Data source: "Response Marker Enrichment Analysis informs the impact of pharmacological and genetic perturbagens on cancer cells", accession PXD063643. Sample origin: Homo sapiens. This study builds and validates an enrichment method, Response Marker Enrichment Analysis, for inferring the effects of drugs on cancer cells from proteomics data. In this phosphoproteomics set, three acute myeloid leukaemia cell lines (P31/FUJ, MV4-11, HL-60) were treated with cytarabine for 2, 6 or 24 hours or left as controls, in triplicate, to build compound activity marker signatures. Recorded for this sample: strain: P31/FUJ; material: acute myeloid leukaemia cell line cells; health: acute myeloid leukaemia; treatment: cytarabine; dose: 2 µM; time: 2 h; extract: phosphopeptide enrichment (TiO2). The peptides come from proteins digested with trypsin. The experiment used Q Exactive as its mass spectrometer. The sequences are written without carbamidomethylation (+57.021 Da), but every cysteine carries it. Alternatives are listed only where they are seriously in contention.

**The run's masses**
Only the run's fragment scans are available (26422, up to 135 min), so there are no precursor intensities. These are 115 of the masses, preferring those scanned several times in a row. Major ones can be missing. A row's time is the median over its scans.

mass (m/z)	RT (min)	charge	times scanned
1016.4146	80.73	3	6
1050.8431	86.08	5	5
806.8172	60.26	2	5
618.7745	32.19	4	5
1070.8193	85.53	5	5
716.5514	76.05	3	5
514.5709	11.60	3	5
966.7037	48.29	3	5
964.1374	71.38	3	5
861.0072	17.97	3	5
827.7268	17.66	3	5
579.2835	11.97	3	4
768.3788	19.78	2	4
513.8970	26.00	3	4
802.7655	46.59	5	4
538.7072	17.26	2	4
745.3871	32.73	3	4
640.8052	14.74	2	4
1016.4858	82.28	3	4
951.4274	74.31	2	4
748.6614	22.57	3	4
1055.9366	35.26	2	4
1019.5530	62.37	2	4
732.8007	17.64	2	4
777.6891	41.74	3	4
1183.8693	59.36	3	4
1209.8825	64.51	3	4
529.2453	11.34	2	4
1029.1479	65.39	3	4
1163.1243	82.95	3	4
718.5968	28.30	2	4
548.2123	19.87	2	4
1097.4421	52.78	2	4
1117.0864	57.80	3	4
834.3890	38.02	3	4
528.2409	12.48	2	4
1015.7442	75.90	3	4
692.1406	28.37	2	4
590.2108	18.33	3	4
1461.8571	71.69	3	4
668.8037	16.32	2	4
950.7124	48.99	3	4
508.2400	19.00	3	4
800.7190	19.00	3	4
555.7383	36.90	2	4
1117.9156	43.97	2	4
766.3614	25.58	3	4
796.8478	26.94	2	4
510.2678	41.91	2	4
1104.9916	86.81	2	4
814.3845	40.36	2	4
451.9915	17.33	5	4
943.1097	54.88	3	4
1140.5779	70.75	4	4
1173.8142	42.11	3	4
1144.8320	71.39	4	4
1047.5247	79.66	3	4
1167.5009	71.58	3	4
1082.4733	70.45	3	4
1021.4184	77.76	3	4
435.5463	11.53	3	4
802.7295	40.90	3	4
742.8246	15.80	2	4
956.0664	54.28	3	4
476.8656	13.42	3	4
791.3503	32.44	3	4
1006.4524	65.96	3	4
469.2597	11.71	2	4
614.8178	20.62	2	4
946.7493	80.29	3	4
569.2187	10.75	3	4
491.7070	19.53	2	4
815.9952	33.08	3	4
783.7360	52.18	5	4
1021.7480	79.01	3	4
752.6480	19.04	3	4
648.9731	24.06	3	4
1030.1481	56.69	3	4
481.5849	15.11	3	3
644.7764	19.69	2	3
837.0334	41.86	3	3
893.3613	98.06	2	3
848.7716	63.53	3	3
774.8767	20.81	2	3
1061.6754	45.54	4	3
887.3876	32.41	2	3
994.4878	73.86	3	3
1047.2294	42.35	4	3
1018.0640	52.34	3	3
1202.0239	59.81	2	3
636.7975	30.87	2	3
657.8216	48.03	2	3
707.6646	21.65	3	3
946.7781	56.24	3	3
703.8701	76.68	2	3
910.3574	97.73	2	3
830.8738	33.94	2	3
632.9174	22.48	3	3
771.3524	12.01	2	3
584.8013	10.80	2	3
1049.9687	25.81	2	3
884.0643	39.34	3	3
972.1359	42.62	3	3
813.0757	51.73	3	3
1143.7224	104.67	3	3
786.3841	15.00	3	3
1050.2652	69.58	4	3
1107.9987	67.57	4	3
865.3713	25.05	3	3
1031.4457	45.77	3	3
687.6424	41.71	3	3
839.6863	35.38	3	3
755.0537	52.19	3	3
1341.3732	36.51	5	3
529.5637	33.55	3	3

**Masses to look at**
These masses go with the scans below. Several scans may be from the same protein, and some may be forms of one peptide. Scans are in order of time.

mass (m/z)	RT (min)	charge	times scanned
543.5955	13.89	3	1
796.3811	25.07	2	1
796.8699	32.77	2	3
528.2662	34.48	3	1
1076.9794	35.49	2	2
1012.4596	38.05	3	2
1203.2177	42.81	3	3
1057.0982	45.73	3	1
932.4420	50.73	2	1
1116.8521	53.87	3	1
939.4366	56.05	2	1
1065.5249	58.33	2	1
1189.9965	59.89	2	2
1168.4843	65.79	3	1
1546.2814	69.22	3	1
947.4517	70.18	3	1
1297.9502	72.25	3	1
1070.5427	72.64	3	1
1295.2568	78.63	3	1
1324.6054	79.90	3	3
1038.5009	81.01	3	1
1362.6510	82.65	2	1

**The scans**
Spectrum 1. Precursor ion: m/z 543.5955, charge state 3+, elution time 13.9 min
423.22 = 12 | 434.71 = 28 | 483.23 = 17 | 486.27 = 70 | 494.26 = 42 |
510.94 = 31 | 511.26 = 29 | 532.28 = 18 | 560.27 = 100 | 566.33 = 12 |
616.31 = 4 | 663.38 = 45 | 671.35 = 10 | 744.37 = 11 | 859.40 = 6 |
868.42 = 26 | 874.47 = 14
Possible identities:
1) RHEHPPNPPVS[+79.9663]PGK | very likely, 90%
Ions assigned:
560.27,b4+
486.27,y10-H3PO4++
663.38,y7-H3PO4+
510.94,precursor-H3PO4+++
434.71,b7++
868.42,b7+
483.23,b8++
874.47,y9-H3PO4+
566.33,y6-H3PO4+
423.22,b3+

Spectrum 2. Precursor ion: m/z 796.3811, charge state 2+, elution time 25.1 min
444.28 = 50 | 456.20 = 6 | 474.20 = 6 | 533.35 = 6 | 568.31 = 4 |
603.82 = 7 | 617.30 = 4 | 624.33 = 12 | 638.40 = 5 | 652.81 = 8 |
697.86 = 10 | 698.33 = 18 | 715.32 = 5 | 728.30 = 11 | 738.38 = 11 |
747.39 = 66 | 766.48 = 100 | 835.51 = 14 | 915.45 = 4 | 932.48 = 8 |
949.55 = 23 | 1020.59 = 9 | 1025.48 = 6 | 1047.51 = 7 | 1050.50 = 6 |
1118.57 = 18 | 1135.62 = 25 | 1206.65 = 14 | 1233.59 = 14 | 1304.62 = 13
Possible identities:
1) VGMADANS[+79.9663]PPKPLSK | near certain, 99%
Ions assigned:
766.48,y7+
747.39,precursor-H3PO4++
444.28,y4+
1135.62,y11-H3PO4+
949.55,y9-H3PO4+
1118.57,y10+
1206.65,y12-H3PO4+
835.51,y8-H3PO4+
1233.59,y11+
1304.62,y12+
728.30,b8-H3PO4+
697.86,y14-H3PO4++
1020.59,y10-H3PO4+
652.81,y12++
1047.51,y9+
603.82,y12-H3PO4++
533.35,int. PPKPL
474.20,b5+
1050.50,b11-H3PO4+
568.31,y11-H3PO4++
915.45,y8-H2O+
617.30,y11++

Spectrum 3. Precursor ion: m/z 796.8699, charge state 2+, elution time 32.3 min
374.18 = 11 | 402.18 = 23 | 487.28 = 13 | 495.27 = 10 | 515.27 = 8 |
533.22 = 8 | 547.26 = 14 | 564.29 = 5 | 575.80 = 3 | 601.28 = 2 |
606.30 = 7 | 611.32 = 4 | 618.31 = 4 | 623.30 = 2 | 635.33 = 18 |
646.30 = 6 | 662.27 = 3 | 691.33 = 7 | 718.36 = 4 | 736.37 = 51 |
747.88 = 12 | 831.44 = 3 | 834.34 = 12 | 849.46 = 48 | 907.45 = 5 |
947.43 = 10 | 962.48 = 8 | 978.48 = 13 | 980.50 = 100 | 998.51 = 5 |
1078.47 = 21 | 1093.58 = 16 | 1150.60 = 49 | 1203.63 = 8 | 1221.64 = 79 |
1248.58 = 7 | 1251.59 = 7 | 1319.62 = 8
Possible identities:
1) LCAGIMITAS[+79.9663]HNPK | near certain, 98%
Ions assigned:
980.50,y9-H3PO4+
1221.64,y12-H3PO4+
736.37,y7-H3PO4+
1150.60,y11-H3PO4+
849.46,y8-H3PO4+
402.18,b4+
1078.47,y9+
635.33,y6-H3PO4+
1093.58,y10-H3PO4+
834.34,y7+
747.88,precursor-H3PO4++
947.43,y8+
495.27,y4+
1319.62,y12+
515.27,b5+
1248.58,y11+
691.33,y13-H3PO4++
1251.59,b12-H3PO4+
646.30,b6+
564.29,y5-H3PO4+
618.31,a6+
611.32,y12-H3PO4++
575.80,y11-H3PO4++
662.27,y5+

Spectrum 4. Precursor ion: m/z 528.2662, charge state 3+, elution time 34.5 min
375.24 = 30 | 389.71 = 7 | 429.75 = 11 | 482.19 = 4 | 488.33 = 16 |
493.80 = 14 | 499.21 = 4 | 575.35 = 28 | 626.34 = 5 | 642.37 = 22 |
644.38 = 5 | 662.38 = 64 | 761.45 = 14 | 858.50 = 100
Possible identities:
1) SNS[+79.9663]VEKPVSSILSR | likely, 80%
2) S[+79.9663]NSVEKPVSSILSR | long shot, 20%
Positional isomers that this scan does not fully resolve.
Ions assigned under the best match:
858.50,y8+
662.38,y6+
375.24,y3+
575.35,y5+
642.37,y12-H3PO4++
761.45,y7+
493.80,y9++
429.75,y8++
644.38,y6-H2O+
499.21,b5-H3PO4+

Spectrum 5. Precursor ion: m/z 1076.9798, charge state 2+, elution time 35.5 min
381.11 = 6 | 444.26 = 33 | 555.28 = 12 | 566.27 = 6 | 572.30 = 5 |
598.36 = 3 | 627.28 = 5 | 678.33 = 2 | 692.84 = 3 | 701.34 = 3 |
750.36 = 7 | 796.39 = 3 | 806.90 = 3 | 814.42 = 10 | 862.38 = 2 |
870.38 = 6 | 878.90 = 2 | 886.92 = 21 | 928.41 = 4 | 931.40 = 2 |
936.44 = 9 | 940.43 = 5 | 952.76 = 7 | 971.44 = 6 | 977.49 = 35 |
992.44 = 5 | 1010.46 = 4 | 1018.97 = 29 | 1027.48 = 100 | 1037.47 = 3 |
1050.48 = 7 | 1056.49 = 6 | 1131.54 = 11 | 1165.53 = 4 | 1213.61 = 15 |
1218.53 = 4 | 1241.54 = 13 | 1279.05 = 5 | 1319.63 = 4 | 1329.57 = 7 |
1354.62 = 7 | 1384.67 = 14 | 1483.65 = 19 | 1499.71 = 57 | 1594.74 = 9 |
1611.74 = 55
Possible identities:
1) S[+79.9663]NVCIN[+0.9840]GNHVYLEQPEAK | very likely, 90%
Ions assigned:
1499.71,y13+
1611.74,b14-H3PO4+
977.49,y8+
886.92,y15++
1483.65,b13-H3PO4+
1213.61,y10+
1384.67,y12+
1241.54,b11-H3PO4+
555.28,y5-NH3+
814.42,y7+
936.44,y16++
750.36,y13++
1354.62,b12-H3PO4+
381.11,b3+
572.30,y5+
701.34,y6+
692.84,y12++
806.90,y14++

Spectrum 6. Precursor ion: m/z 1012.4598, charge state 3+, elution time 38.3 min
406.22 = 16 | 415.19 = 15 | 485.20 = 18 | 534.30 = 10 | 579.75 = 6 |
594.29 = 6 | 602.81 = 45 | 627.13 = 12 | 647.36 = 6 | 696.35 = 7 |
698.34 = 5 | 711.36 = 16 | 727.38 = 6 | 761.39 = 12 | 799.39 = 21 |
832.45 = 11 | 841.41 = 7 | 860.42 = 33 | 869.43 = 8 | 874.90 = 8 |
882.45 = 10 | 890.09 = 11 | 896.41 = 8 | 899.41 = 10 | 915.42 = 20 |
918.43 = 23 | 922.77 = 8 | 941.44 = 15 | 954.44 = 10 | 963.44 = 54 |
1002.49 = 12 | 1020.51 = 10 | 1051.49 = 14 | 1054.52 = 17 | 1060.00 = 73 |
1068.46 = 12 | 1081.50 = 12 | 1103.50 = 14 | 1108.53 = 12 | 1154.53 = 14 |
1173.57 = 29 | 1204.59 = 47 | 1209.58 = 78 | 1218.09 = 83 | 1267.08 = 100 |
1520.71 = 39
Possible identities:
1) NVDSSPETSPSVSPMPHSSS[+79.9663]IANLQTASK | toss-up, 40%
2) NVDSSPETSPSVSPMPHSS[+79.9663]SIANLQTASK | long shot, 20%
3) NVDSSPETSPSVSPMPHS[+79.9663]SSIANLQTASK | long shot, 15%
4) NVDSSPETSPSVSPMPHSSSIANLQTAS[+79.9663]K | long shot, 10%
Positional isomers that this scan does not fully resolve.
Ions assigned under the best match:
1267.08,y24++
1218.09,y24-H3PO4++
1060.00,y20++
1520.71,y14+
918.43,y17++
485.20,b5-H2O+
1054.52,y21-H3PO4++
1103.50,y21++
1051.49,y20-NH3++
832.45,y8+
534.30,y5+
874.90,y16++
869.43,y17-H3PO4++

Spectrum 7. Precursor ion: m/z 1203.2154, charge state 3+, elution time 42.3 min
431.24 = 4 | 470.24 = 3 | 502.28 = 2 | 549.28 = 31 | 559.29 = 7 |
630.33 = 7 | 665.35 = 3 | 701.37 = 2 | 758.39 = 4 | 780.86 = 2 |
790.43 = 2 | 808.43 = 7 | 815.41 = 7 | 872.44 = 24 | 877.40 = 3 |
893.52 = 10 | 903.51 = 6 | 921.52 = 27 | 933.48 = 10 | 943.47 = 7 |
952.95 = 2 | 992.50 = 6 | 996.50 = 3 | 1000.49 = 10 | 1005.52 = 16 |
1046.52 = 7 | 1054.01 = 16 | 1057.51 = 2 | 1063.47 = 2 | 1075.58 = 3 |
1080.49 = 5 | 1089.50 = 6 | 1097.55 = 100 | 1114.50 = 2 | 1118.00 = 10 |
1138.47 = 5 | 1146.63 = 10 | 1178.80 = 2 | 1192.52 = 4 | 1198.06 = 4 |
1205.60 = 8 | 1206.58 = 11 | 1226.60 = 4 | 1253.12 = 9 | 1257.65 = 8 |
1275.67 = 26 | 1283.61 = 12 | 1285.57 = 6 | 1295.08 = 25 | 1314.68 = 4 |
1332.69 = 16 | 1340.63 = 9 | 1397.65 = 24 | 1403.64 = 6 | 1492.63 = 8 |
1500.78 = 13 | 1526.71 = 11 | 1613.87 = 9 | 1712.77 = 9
Possible identities:
1) ESPRPLQLPGAEGPAIS[+79.9663]DGEEGGGEPGAGGGAAGAAGAGR | near certain, 99%
Ions assigned:
1097.55,y15+
549.28,y15++
921.52,b8+
1275.67,b12+
1295.08,y32-H3PO4++
1397.65,y19+
872.44,y12+
1332.69,b13+
1500.78,b15+
1283.61,y17+
1526.71,y20+
893.52,a8+
1000.49,y14+
1118.00,y28-H3PO4++
1146.63,b11+
1712.77,y22+
1613.87,b16+
1340.63,y18+
1257.65,b12-H2O+
808.43,b7+
559.29,y7+
815.41,y11+
630.33,y8+
943.47,y13+
1089.50,y27-H3PO4++
992.50,b20-H3PO4++
903.51,b8-H2O+
1138.47,y27++
1314.68,b13-H2O+
1226.60,y16+
431.24,y5+
758.39,y10+
470.24,b4+
1075.58,b10+
701.37,y9+
502.28,y6+
790.43,b7-H2O+

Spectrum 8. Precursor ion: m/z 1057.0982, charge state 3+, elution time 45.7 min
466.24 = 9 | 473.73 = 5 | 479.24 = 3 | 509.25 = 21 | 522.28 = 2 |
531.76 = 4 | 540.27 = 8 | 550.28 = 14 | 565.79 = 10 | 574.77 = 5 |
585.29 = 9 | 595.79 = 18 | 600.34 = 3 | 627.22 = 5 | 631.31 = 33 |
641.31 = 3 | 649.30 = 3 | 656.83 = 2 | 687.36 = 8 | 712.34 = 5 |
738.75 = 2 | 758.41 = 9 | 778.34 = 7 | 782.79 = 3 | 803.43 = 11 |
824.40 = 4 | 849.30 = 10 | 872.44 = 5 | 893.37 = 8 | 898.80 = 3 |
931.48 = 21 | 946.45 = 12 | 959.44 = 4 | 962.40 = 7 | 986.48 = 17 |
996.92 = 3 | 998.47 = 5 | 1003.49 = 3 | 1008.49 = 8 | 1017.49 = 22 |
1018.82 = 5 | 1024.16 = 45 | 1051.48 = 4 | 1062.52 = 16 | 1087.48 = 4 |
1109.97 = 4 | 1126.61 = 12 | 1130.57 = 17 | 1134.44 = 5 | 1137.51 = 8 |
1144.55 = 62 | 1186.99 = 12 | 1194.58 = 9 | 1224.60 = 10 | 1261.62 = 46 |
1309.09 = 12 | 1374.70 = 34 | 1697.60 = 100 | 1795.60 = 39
Possible identities:
1) MLPHAPGVQMQAIPEDAVHEDS[+79.9663]GDEDGED | very likely, 90%
Ions assigned:
1697.60,y16-H3PO4+
1261.62,b12+
1795.60,y16+
1374.70,b13+
631.31,b12++
931.48,b9+
595.79,b11++
1062.52,b10+
550.28,b5+
803.43,b8+
849.30,y16-H3PO4++
466.24,b9++
531.76,b10++
1003.49,b19-NH3++
649.30,int. PEDAVH
479.24,b4+
641.31,int. PGVQMQ
522.28,a5+

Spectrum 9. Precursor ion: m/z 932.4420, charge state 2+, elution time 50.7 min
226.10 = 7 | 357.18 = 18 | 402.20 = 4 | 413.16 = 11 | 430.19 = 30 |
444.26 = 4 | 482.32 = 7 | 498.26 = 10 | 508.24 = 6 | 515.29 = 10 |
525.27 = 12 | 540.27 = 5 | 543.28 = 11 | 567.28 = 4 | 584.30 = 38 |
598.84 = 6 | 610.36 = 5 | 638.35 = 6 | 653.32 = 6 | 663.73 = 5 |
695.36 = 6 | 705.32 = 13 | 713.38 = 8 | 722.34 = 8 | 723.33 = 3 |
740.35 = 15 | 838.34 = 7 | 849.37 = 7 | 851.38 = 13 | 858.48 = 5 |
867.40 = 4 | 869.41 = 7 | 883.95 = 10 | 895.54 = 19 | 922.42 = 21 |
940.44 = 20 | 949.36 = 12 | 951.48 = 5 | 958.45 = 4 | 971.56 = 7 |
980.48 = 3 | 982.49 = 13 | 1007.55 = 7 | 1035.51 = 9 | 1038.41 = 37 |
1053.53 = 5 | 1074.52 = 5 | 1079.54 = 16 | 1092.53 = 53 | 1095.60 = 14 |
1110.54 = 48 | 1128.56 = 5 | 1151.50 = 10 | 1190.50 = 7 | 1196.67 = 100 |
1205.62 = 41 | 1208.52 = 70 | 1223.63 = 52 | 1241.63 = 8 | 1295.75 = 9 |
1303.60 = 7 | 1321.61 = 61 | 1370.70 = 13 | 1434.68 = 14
Possible identities:
1) SVNEILGLAESS[+79.9663]PNEPK | very likely, 90%
2) SVNEILGLAES[+79.9663]SPNEPK | long shot, 5%
Positional isomers that this scan does not fully resolve.
Ions assigned under the best match:
1208.52,y11+
1321.61,y12+
1223.63,y12-H3PO4+
1110.54,y11-H3PO4+
584.30,y5+
1038.41,y9+
430.19,b4+
940.44,y9-H3PO4+
740.35,y7-H3PO4+
1434.68,y13+
525.27,b5-H2O+
543.28,b5+
1151.50,y10+
713.38,b7+
869.41,y8-H3PO4+
838.34,y7+
1190.50,y11-H2O+
1303.60,y12-H2O+
653.32,y6-H3PO4+
638.35,b6-H2O+
1053.53,y10-H3PO4+
567.28,y5-NH3+
402.20,a4+

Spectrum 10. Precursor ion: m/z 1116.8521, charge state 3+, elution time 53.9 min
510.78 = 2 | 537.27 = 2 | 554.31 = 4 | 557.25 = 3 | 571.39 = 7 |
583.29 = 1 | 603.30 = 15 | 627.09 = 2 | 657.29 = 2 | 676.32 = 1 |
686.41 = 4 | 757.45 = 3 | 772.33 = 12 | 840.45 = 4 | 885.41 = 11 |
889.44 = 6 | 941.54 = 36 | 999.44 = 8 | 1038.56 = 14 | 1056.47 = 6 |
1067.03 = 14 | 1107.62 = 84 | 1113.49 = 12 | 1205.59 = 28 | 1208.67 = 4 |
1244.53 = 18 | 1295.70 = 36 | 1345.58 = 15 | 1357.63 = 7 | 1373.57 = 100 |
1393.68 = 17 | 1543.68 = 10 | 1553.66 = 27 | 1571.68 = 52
Possible identities:
1) RDPSSNDINGGMEPTPSTVSTPS[+79.9663]PSADLLGLR | near certain, 99%
Ions assigned:
1373.57,b13+
1107.62,y11-H3PO4+
1571.68,b15+
1295.70,y13-H3PO4+
941.54,y9+
1205.59,y11+
1553.66,b15-H2O+
1244.53,b12+
1393.68,y13+
603.30,y11++
1345.58,a13+
1113.49,b11+
772.33,b7+
885.41,b8+
1543.68,a15+
999.44,b9+
571.39,y5+
889.44,y17++
1056.47,b10+
840.45,y17-H3PO4++
686.41,y6+
1208.67,y12-H3PO4+
554.31,y11-H3PO4++
757.45,y7+
557.25,b11++
657.29,b6+

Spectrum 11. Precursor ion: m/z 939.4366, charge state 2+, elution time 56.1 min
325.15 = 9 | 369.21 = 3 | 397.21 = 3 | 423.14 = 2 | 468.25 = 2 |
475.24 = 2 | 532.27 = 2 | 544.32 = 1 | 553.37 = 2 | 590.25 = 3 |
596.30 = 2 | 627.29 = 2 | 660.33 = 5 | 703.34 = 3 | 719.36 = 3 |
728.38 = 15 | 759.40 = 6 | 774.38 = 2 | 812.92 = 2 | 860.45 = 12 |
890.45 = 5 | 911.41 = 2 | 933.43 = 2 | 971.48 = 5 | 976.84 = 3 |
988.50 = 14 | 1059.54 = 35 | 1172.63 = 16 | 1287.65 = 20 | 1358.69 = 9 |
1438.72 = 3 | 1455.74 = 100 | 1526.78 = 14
Possible identities:
1) SS[+79.9663]PAPADIAQTVQEDLR | likely, 80%
2) S[+79.9663]SPAPADIAQTVQEDLR | long shot, 15%
Positional isomers that this scan does not fully resolve.
Ions assigned under the best match:
1455.74,y13+
1059.54,y9+
1287.65,y11+
1172.63,y10+
728.38,y13++
988.50,y8+
1526.78,y14+
860.45,y7+
325.15,b4-H3PO4+
1358.69,y12+
759.40,y6+
660.33,y5+
971.48,y8-NH3+
890.45,precursor-H3PO4++
397.21,int. PADI
1438.72,y13-NH3+
532.27,y4+
596.30,int. PADIAQ

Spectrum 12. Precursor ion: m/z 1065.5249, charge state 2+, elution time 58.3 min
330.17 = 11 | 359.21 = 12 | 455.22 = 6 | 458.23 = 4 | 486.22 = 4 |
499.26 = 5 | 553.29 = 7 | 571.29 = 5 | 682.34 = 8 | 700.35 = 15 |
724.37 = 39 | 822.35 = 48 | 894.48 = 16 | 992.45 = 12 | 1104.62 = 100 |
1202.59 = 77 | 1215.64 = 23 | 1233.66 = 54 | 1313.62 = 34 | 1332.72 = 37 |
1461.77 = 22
Possible identities:
1) SLELQEVEPLGLPQAS[+79.9663]PSR | near certain, 98%
Ions assigned:
1104.62,y11-H3PO4+
1202.59,y11+
1233.66,y12-H3PO4+
822.35,y7+
724.37,y7-H3PO4+
1332.72,y13-H3PO4+
1313.62,y12-H2O+
1461.77,y14-H3PO4+
894.48,y9-H3PO4+
700.35,b6+
359.21,y3+
992.45,y9+
330.17,b3+
682.34,b6-H2O+
553.29,b5-H2O+
499.26,y5-H3PO4+
486.22,int. QEVE

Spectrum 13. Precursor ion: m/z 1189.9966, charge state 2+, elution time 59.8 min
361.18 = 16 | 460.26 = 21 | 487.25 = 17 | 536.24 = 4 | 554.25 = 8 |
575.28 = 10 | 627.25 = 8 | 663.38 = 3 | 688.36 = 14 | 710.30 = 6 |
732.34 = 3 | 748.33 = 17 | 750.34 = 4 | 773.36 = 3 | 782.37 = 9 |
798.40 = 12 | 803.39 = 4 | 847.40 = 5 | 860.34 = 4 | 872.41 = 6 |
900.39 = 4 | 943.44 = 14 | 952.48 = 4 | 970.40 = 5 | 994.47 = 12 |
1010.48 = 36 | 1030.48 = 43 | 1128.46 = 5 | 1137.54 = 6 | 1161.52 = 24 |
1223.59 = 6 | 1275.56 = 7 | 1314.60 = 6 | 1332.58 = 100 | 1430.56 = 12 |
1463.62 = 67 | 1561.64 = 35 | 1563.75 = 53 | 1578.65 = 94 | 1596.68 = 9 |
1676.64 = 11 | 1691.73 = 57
Possible identities:
1) SQSSSLLDMGNMSAS[+79.9663]DLDVADR | near certain, 99%
Ions assigned:
1332.58,y13-H3PO4+
1578.65,y15-H3PO4+
1463.62,y14-H3PO4+
1691.73,y16-H3PO4+
1030.48,y10-H3PO4+
1161.52,y11-H3PO4+
460.26,y4+
361.18,y3+
688.36,y6+
943.44,y9-H3PO4+
1430.56,y13+
1676.64,y15+
575.28,y5+
1275.56,y12-H3PO4+
872.41,y8-H3PO4+
970.40,y8+
1128.46,y10+
803.39,y7+

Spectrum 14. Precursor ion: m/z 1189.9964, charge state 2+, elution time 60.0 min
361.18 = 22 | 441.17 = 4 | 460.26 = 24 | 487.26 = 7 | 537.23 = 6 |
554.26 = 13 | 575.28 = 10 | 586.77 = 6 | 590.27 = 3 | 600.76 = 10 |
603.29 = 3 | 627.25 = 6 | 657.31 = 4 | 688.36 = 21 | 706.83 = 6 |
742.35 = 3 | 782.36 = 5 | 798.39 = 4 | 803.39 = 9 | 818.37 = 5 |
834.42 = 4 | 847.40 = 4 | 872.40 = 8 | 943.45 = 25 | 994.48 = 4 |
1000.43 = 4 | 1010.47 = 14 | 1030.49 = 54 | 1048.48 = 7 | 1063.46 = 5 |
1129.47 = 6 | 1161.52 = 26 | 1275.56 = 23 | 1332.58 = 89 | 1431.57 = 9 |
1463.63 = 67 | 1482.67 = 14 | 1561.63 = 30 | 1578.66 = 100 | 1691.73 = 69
Same precursor as scan 13 and at about the same time. The peaks in common include that scan's y3+, y4+, y5+, y6+ and y7+.
Possible identities:
1) SQSSSLLDMGNMSAS[+79.9663]DLDVADR | very likely, 95%
Ions assigned:
1578.66,y15-H3PO4+
1332.58,y13-H3PO4+
1691.73,y16-H3PO4+
1463.63,y14-H3PO4+
1030.49,y10-H3PO4+
1561.63,y14+
1161.52,y11-H3PO4+
943.45,y9-H3PO4+
460.26,y4+
1275.56,y12-H3PO4+
361.18,y3+
688.36,y6+
575.28,y5+
803.39,y7+
872.40,y8-H3PO4+
818.37,b8+
590.27,b6+

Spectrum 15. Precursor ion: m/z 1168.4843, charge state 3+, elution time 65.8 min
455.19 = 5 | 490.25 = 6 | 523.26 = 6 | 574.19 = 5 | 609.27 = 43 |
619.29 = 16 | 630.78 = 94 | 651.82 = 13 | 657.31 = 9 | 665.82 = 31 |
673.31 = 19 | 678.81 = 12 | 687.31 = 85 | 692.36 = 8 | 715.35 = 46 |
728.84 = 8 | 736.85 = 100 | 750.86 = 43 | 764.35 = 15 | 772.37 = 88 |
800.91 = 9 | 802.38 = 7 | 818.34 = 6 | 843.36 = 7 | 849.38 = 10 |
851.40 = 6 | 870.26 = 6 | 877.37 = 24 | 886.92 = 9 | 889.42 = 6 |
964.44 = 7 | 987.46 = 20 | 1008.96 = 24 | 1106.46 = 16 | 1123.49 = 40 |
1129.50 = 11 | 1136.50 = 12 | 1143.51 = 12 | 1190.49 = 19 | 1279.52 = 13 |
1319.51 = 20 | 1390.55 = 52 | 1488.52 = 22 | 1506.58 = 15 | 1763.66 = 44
Possible identities: unknown

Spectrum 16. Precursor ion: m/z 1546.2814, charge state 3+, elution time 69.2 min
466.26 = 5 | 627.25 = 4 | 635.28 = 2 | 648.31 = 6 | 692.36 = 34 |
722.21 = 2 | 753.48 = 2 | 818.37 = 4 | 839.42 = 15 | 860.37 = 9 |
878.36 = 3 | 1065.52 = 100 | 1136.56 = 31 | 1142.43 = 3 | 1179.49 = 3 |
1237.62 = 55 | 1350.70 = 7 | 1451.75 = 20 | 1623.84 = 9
Possible identities:
1) DDPPTHSQPDS[+79.9663]DDEAEEIQWS[+79.9663]DDENTATLTAPEFPEFATK isolated at M+1 | toss-up, 45%
2) DDPPTHSQPDS[+79.9663]DDEAEEIQWS[+79.9663]DDEN[+0.9840]TATLTAPEFPEFATK | long shot, 15%
3) DDPPTHSQPDS[+79.9663]DDEAEEIQWSDDENT[+79.9663]ATLTAPEFPEFATK isolated at M+1 | long shot, 5%
4) DDPPTHSQPDS[+79.9663]DDEAEEIQ[+0.9840]WS[+79.9663]DDENTATLTAPEFPEFATK | long shot, 5%
Ions assigned under the best match:
1065.52,y9+
1237.62,y11+
692.36,y6+
1136.56,y10+
1451.75,y13+
839.42,y7+
860.37,b8-H2O+
1623.84,y15+
1350.70,y12+
648.31,int. PPTHSQ
466.26,y4+
878.36,b8+

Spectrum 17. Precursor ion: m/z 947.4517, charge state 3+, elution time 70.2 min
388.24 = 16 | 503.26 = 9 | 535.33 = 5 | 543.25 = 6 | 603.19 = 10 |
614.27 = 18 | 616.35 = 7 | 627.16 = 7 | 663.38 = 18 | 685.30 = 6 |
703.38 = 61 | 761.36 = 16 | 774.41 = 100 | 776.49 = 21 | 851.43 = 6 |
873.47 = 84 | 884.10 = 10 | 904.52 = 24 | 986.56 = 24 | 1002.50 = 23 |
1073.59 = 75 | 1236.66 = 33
Possible identities:
1) PLLT[+79.9663]QQIQDEDDQYSLVASLDNVR | near certain, 99%
Ions assigned:
774.41,y7+
873.47,y8+
1073.59,y10+
703.38,y6+
1236.66,y11+
986.56,y9+
904.52,b8-H3PO4+
1002.50,b8+
663.38,b6-H3PO4+
761.36,b6+
503.26,y4+
616.35,y5+
535.33,b5-H3PO4+

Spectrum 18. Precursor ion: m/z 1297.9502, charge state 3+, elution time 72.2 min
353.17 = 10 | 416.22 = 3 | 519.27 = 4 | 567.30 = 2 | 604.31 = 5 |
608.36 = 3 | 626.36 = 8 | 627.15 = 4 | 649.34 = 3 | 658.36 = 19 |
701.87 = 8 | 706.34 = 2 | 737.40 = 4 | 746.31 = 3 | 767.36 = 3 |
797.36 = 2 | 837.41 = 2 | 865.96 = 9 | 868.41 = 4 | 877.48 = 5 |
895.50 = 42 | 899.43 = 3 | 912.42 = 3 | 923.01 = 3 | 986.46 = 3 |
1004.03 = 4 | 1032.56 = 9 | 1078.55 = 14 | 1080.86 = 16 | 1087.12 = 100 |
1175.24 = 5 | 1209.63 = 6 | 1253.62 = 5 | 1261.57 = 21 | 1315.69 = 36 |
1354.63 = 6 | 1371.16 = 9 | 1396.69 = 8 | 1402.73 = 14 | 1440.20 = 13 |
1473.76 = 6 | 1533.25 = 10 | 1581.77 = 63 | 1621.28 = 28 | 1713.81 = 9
Possible identities:
1) QIQPS[+79.9663]PPWSYDQSYQYLGSIASPSVHPATPISPGR | long shot, 30%
2) QIQPSPPWSYDQS[+79.9663]YQYLGSIASPSVHPATPISPGR | long shot, 25%
3) QIQPSPPWSYDQSY[+79.9663]QYLGSIASPSVHPATPISPGR | long shot, 20%
4) QIQPSPPWS[+79.9663]YDQSYQYLGSIASPSVHPATPISPGR | long shot, 5%
Positional isomers that this scan does not fully resolve.
Ions assigned under the best match:
895.50,y9+
1315.69,y13+
1621.28,y30-NH3++
658.36,y13++
1402.73,y14+
865.96,y18++
1032.56,y10+
626.36,y6+
701.87,y14++
1473.76,y15+
877.48,y9-H2O+
737.40,y15++
1004.03,y20++
416.22,y4+
608.36,y6-H2O+
649.34,y13-H2O++
746.31,int. PPWSYD

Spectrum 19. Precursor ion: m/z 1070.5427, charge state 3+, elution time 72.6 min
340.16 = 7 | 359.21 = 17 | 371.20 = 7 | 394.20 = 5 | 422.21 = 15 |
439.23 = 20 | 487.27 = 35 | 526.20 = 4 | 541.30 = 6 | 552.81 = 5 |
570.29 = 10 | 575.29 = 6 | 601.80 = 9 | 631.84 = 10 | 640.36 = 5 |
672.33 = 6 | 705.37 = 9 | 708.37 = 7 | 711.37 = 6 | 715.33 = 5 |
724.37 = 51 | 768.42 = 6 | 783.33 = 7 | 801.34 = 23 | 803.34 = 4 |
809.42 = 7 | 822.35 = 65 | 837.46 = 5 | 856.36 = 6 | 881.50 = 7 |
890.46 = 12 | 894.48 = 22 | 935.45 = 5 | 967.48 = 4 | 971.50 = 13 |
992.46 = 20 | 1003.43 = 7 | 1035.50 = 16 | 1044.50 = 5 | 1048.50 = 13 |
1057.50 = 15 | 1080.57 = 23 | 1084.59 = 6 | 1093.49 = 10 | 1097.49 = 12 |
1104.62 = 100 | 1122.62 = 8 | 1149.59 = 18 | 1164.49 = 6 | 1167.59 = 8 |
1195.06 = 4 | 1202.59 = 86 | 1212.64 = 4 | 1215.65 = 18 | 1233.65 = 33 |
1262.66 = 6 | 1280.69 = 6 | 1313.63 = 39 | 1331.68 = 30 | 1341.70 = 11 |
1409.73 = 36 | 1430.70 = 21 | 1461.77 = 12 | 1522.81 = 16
Compared with scan 12, the neutral mass is about 1079.57 Da heavier. The peaks in common include scan 12's y3+, y7+, y9+ and y11+. Moved by the same mass: that scan's b3+ to 1409.73 (b15+ here).
Possible identities:
1) GPGQVPTATSALSLELQEVEPLGLPQAS[+79.9663]PSR | near certain, 98%
Ions assigned:
1104.62,y11-H3PO4+
1202.59,y11+
822.35,y7+
724.37,y7-H3PO4+
1313.63,y12-H2O+
1409.73,b15+
1233.65,y12-H3PO4+
1080.57,b12+
894.48,y9-H3PO4+
1430.70,y13+
992.46,y9+
439.23,b5+
1149.59,b13-H2O+
359.21,y3+
1522.81,b16+
422.21,b5-NH3+
1461.77,y14-H3PO4+
601.80,y11++
1167.59,b13+
708.37,b8+
340.16,b4+
809.42,b9+
1280.69,b14+
1262.66,b14-H2O+
552.81,y11-H3PO4++
837.46,y8-H3PO4+
935.45,y8+
967.48,b11+
526.20,y4+

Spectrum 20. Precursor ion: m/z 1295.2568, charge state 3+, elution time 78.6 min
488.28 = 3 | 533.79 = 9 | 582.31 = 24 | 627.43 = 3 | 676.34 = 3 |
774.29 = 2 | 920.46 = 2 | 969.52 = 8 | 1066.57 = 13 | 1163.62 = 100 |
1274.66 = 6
Possible identities:
1) SVNEDDNPPS[+79.9663]PIGGDMMDSLISQLQPPPQQQPFPK | long shot, 35%
2) SVNEDDNPPSPIGGDMMDSLIS[+79.9663]QLQPPPQQQPFPK | long shot, 15%
3) SVNEDDNPPSPIGGDMMDS[+79.9663]LISQLQPPPQQQPFPK | long shot, 10%
Positional isomers that this scan does not fully resolve.
Ions assigned under the best match:
1163.62,y10+
582.31,y10++
1066.57,y9+
533.79,y9++
969.52,y8+
1274.66,y11-NH3+
676.34,int. PPPQQQ
488.28,y4+
774.29,b7+

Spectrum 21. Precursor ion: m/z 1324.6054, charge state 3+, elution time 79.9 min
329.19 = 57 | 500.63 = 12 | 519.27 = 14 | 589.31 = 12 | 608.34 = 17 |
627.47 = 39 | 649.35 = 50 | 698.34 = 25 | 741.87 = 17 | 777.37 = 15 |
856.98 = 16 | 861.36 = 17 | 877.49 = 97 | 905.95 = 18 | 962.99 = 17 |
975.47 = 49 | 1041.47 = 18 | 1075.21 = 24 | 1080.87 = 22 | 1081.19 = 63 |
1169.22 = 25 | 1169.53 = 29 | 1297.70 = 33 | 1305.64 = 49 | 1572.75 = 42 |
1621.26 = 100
Possible identities:
1) QIQPS[+79.9663]PPWSYDQSYQYLGSIASPSVHPATPIS[+79.9663]PGR | likely, 70%
Ions assigned:
1621.26,y29++
877.49,y9-H3PO4+
329.19,y3+
649.35,y13-H3PO4++
1305.64,y25-H3PO4++
975.47,y9+
1572.75,y28++
1297.70,y13-H3PO4+
698.34,y13++
905.95,y18++
608.34,y6-H3PO4+
741.87,y14++
777.37,y15++
589.31,int. PSVHPA

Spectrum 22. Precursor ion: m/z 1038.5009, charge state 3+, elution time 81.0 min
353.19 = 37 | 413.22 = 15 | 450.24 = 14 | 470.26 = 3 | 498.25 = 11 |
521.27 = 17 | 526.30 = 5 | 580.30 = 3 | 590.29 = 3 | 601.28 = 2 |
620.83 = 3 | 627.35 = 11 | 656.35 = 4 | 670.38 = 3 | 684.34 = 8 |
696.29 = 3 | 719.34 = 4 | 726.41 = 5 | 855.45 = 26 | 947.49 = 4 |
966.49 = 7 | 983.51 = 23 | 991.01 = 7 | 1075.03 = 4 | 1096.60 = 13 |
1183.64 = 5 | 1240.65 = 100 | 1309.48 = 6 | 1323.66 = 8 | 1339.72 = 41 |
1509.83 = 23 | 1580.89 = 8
Possible identities:
1) [-17.0265]-QLQPASELWSS[+79.9663]DGAAGLVGSLQEVTIHEK | toss-up, 40%
2) [-17.0265]-QLQPASELWS[+79.9663]SDGAAGLVGSLQEVTIHEK | long shot, 35%
3) [-17.0265]-QLQPAS[+79.9663]ELWSSDGAAGLVGSLQEVTIHEK | long shot, 25%
Positional isomers that this scan does not fully resolve.
Ions assigned under the best match:
1240.65,y11+
1339.72,y12+
353.19,b3+
855.45,y7+
983.51,y8+
1509.83,y14+
521.27,b5+
450.24,b4+
1096.60,y9+
627.35,y5+
966.49,y8-NH3+
526.30,y4+
726.41,y6+
1183.64,y10+
719.34,b7-H2O+
470.26,int. LQEV
620.83,y11++
590.29,b6-H2O+

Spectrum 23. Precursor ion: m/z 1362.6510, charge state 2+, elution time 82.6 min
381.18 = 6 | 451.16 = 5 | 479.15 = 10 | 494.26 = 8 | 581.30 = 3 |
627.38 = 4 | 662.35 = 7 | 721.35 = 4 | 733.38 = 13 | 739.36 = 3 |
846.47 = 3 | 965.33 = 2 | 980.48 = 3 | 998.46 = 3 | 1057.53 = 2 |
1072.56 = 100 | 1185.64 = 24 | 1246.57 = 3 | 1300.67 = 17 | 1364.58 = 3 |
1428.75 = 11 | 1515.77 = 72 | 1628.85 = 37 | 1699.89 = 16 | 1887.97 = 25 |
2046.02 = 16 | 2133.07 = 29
Possible identities:
1) S[+79.9663]PDVISSASTALSQDIPEIASEALSR | near certain, 99%
Ions assigned:
1072.56,y10+
1515.77,y14+
1628.85,y15+
2133.07,y21+
1887.97,y18+
1185.64,y11+
1300.67,y12+
2046.02,y20+
1699.89,y16+
733.38,y7+
479.15,b4+
494.26,b5-H3PO4+
662.35,y6+
739.36,b8-H3PO4+
846.47,y8+

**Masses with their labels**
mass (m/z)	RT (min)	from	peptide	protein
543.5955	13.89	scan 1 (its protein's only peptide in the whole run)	RHEHPPNPPVS[+79.9663]PGK	ATF7IP (rests on one peptide)
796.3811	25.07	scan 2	VGMADANS[+79.9663]PPKPLSK	DNMT1
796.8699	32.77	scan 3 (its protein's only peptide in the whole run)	LCAGIMITAS[+79.9663]HNPK	PGM2 (rests on one peptide)
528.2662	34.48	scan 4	SNS[+79.9663]VEKPVSSILSR (site uncertain)	EVL
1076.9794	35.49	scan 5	S[+79.9663]NVCIN[+0.9840]GNHVYLEQPEAK	RAB11FIP1
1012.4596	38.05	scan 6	NVDSSPETSPSVSPMPHSSS[+79.9663]IANLQTASK (site uncertain)	DMXL2
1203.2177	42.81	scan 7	ESPRPLQLPGAEGPAIS[+79.9663]DGEEGGGEPGAGGGAAGAAGAGR	LARP1
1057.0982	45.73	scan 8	MLPHAPGVQMQAIPEDAVHEDS[+79.9663]GDEDGED	HDAC2
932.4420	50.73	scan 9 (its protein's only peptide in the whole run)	SVNEILGLAESS[+79.9663]PNEPK (site uncertain)	CAAP1 (rests on one peptide)
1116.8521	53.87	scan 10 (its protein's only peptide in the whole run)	RDPSSNDINGGMEPTPSTVSTPS[+79.9663]PSADLLGLR	AP2A1 (rests on one peptide)
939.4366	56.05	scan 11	SS[+79.9663]PAPADIAQTVQEDLR (site uncertain)	G3BP1
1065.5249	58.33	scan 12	SLELQEVEPLGLPQAS[+79.9663]PSR	EDC4
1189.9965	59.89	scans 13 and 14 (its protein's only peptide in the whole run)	SQSSSLLDMGNMSAS[+79.9663]DLDVADR	EXOC1 (rests on one peptide)
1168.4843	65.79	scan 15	unassigned	-
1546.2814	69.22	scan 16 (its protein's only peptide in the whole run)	DDPPTHSQPDS[+79.9663]DDEAEEIQWS[+79.9663]DDENTATLTAPEFPEFATK isolated at M+1 (only a guess)	CDC123, if the peptide is right (rests on one peptide)
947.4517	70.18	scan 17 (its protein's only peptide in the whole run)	PLLT[+79.9663]QQIQDEDDQYSLVASLDNVR	RAD1 (rests on one peptide)
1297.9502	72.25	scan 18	QIQPS[+79.9663]PPWSYDQSYQYLGSIASPSVHPATPISPGR (site uncertain)	RUNX1
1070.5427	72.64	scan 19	GPGQVPTATSALSLELQEVEPLGLPQAS[+79.9663]PSR	EDC4
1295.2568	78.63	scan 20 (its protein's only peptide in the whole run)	SVNEDDNPPS[+79.9663]PIGGDMMDSLISQLQPPPQQQPFPK (only a guess)	MED14, if the peptide is right (rests on one peptide)
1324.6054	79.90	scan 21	QIQPS[+79.9663]PPWSYDQSYQYLGSIASPSVHPATPIS[+79.9663]PGR (uncertain)	RUNX1, if the peptide is right
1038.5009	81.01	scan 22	[-17.0265]-QLQPASELWSS[+79.9663]DGAAGLVGSLQEVTIHEK (site uncertain)	ANAPC1
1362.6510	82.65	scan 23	S[+79.9663]PDVISSASTALSQDIPEIASEALSR	EDC4

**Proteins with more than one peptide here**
- Scans 12, 19 and 23: 3 peptides of Enhancer of mRNA-decapping protein 4 (EDC4, Q6P2E9). These scans cover residues 696-726 and 729-754 of its 1401 residues.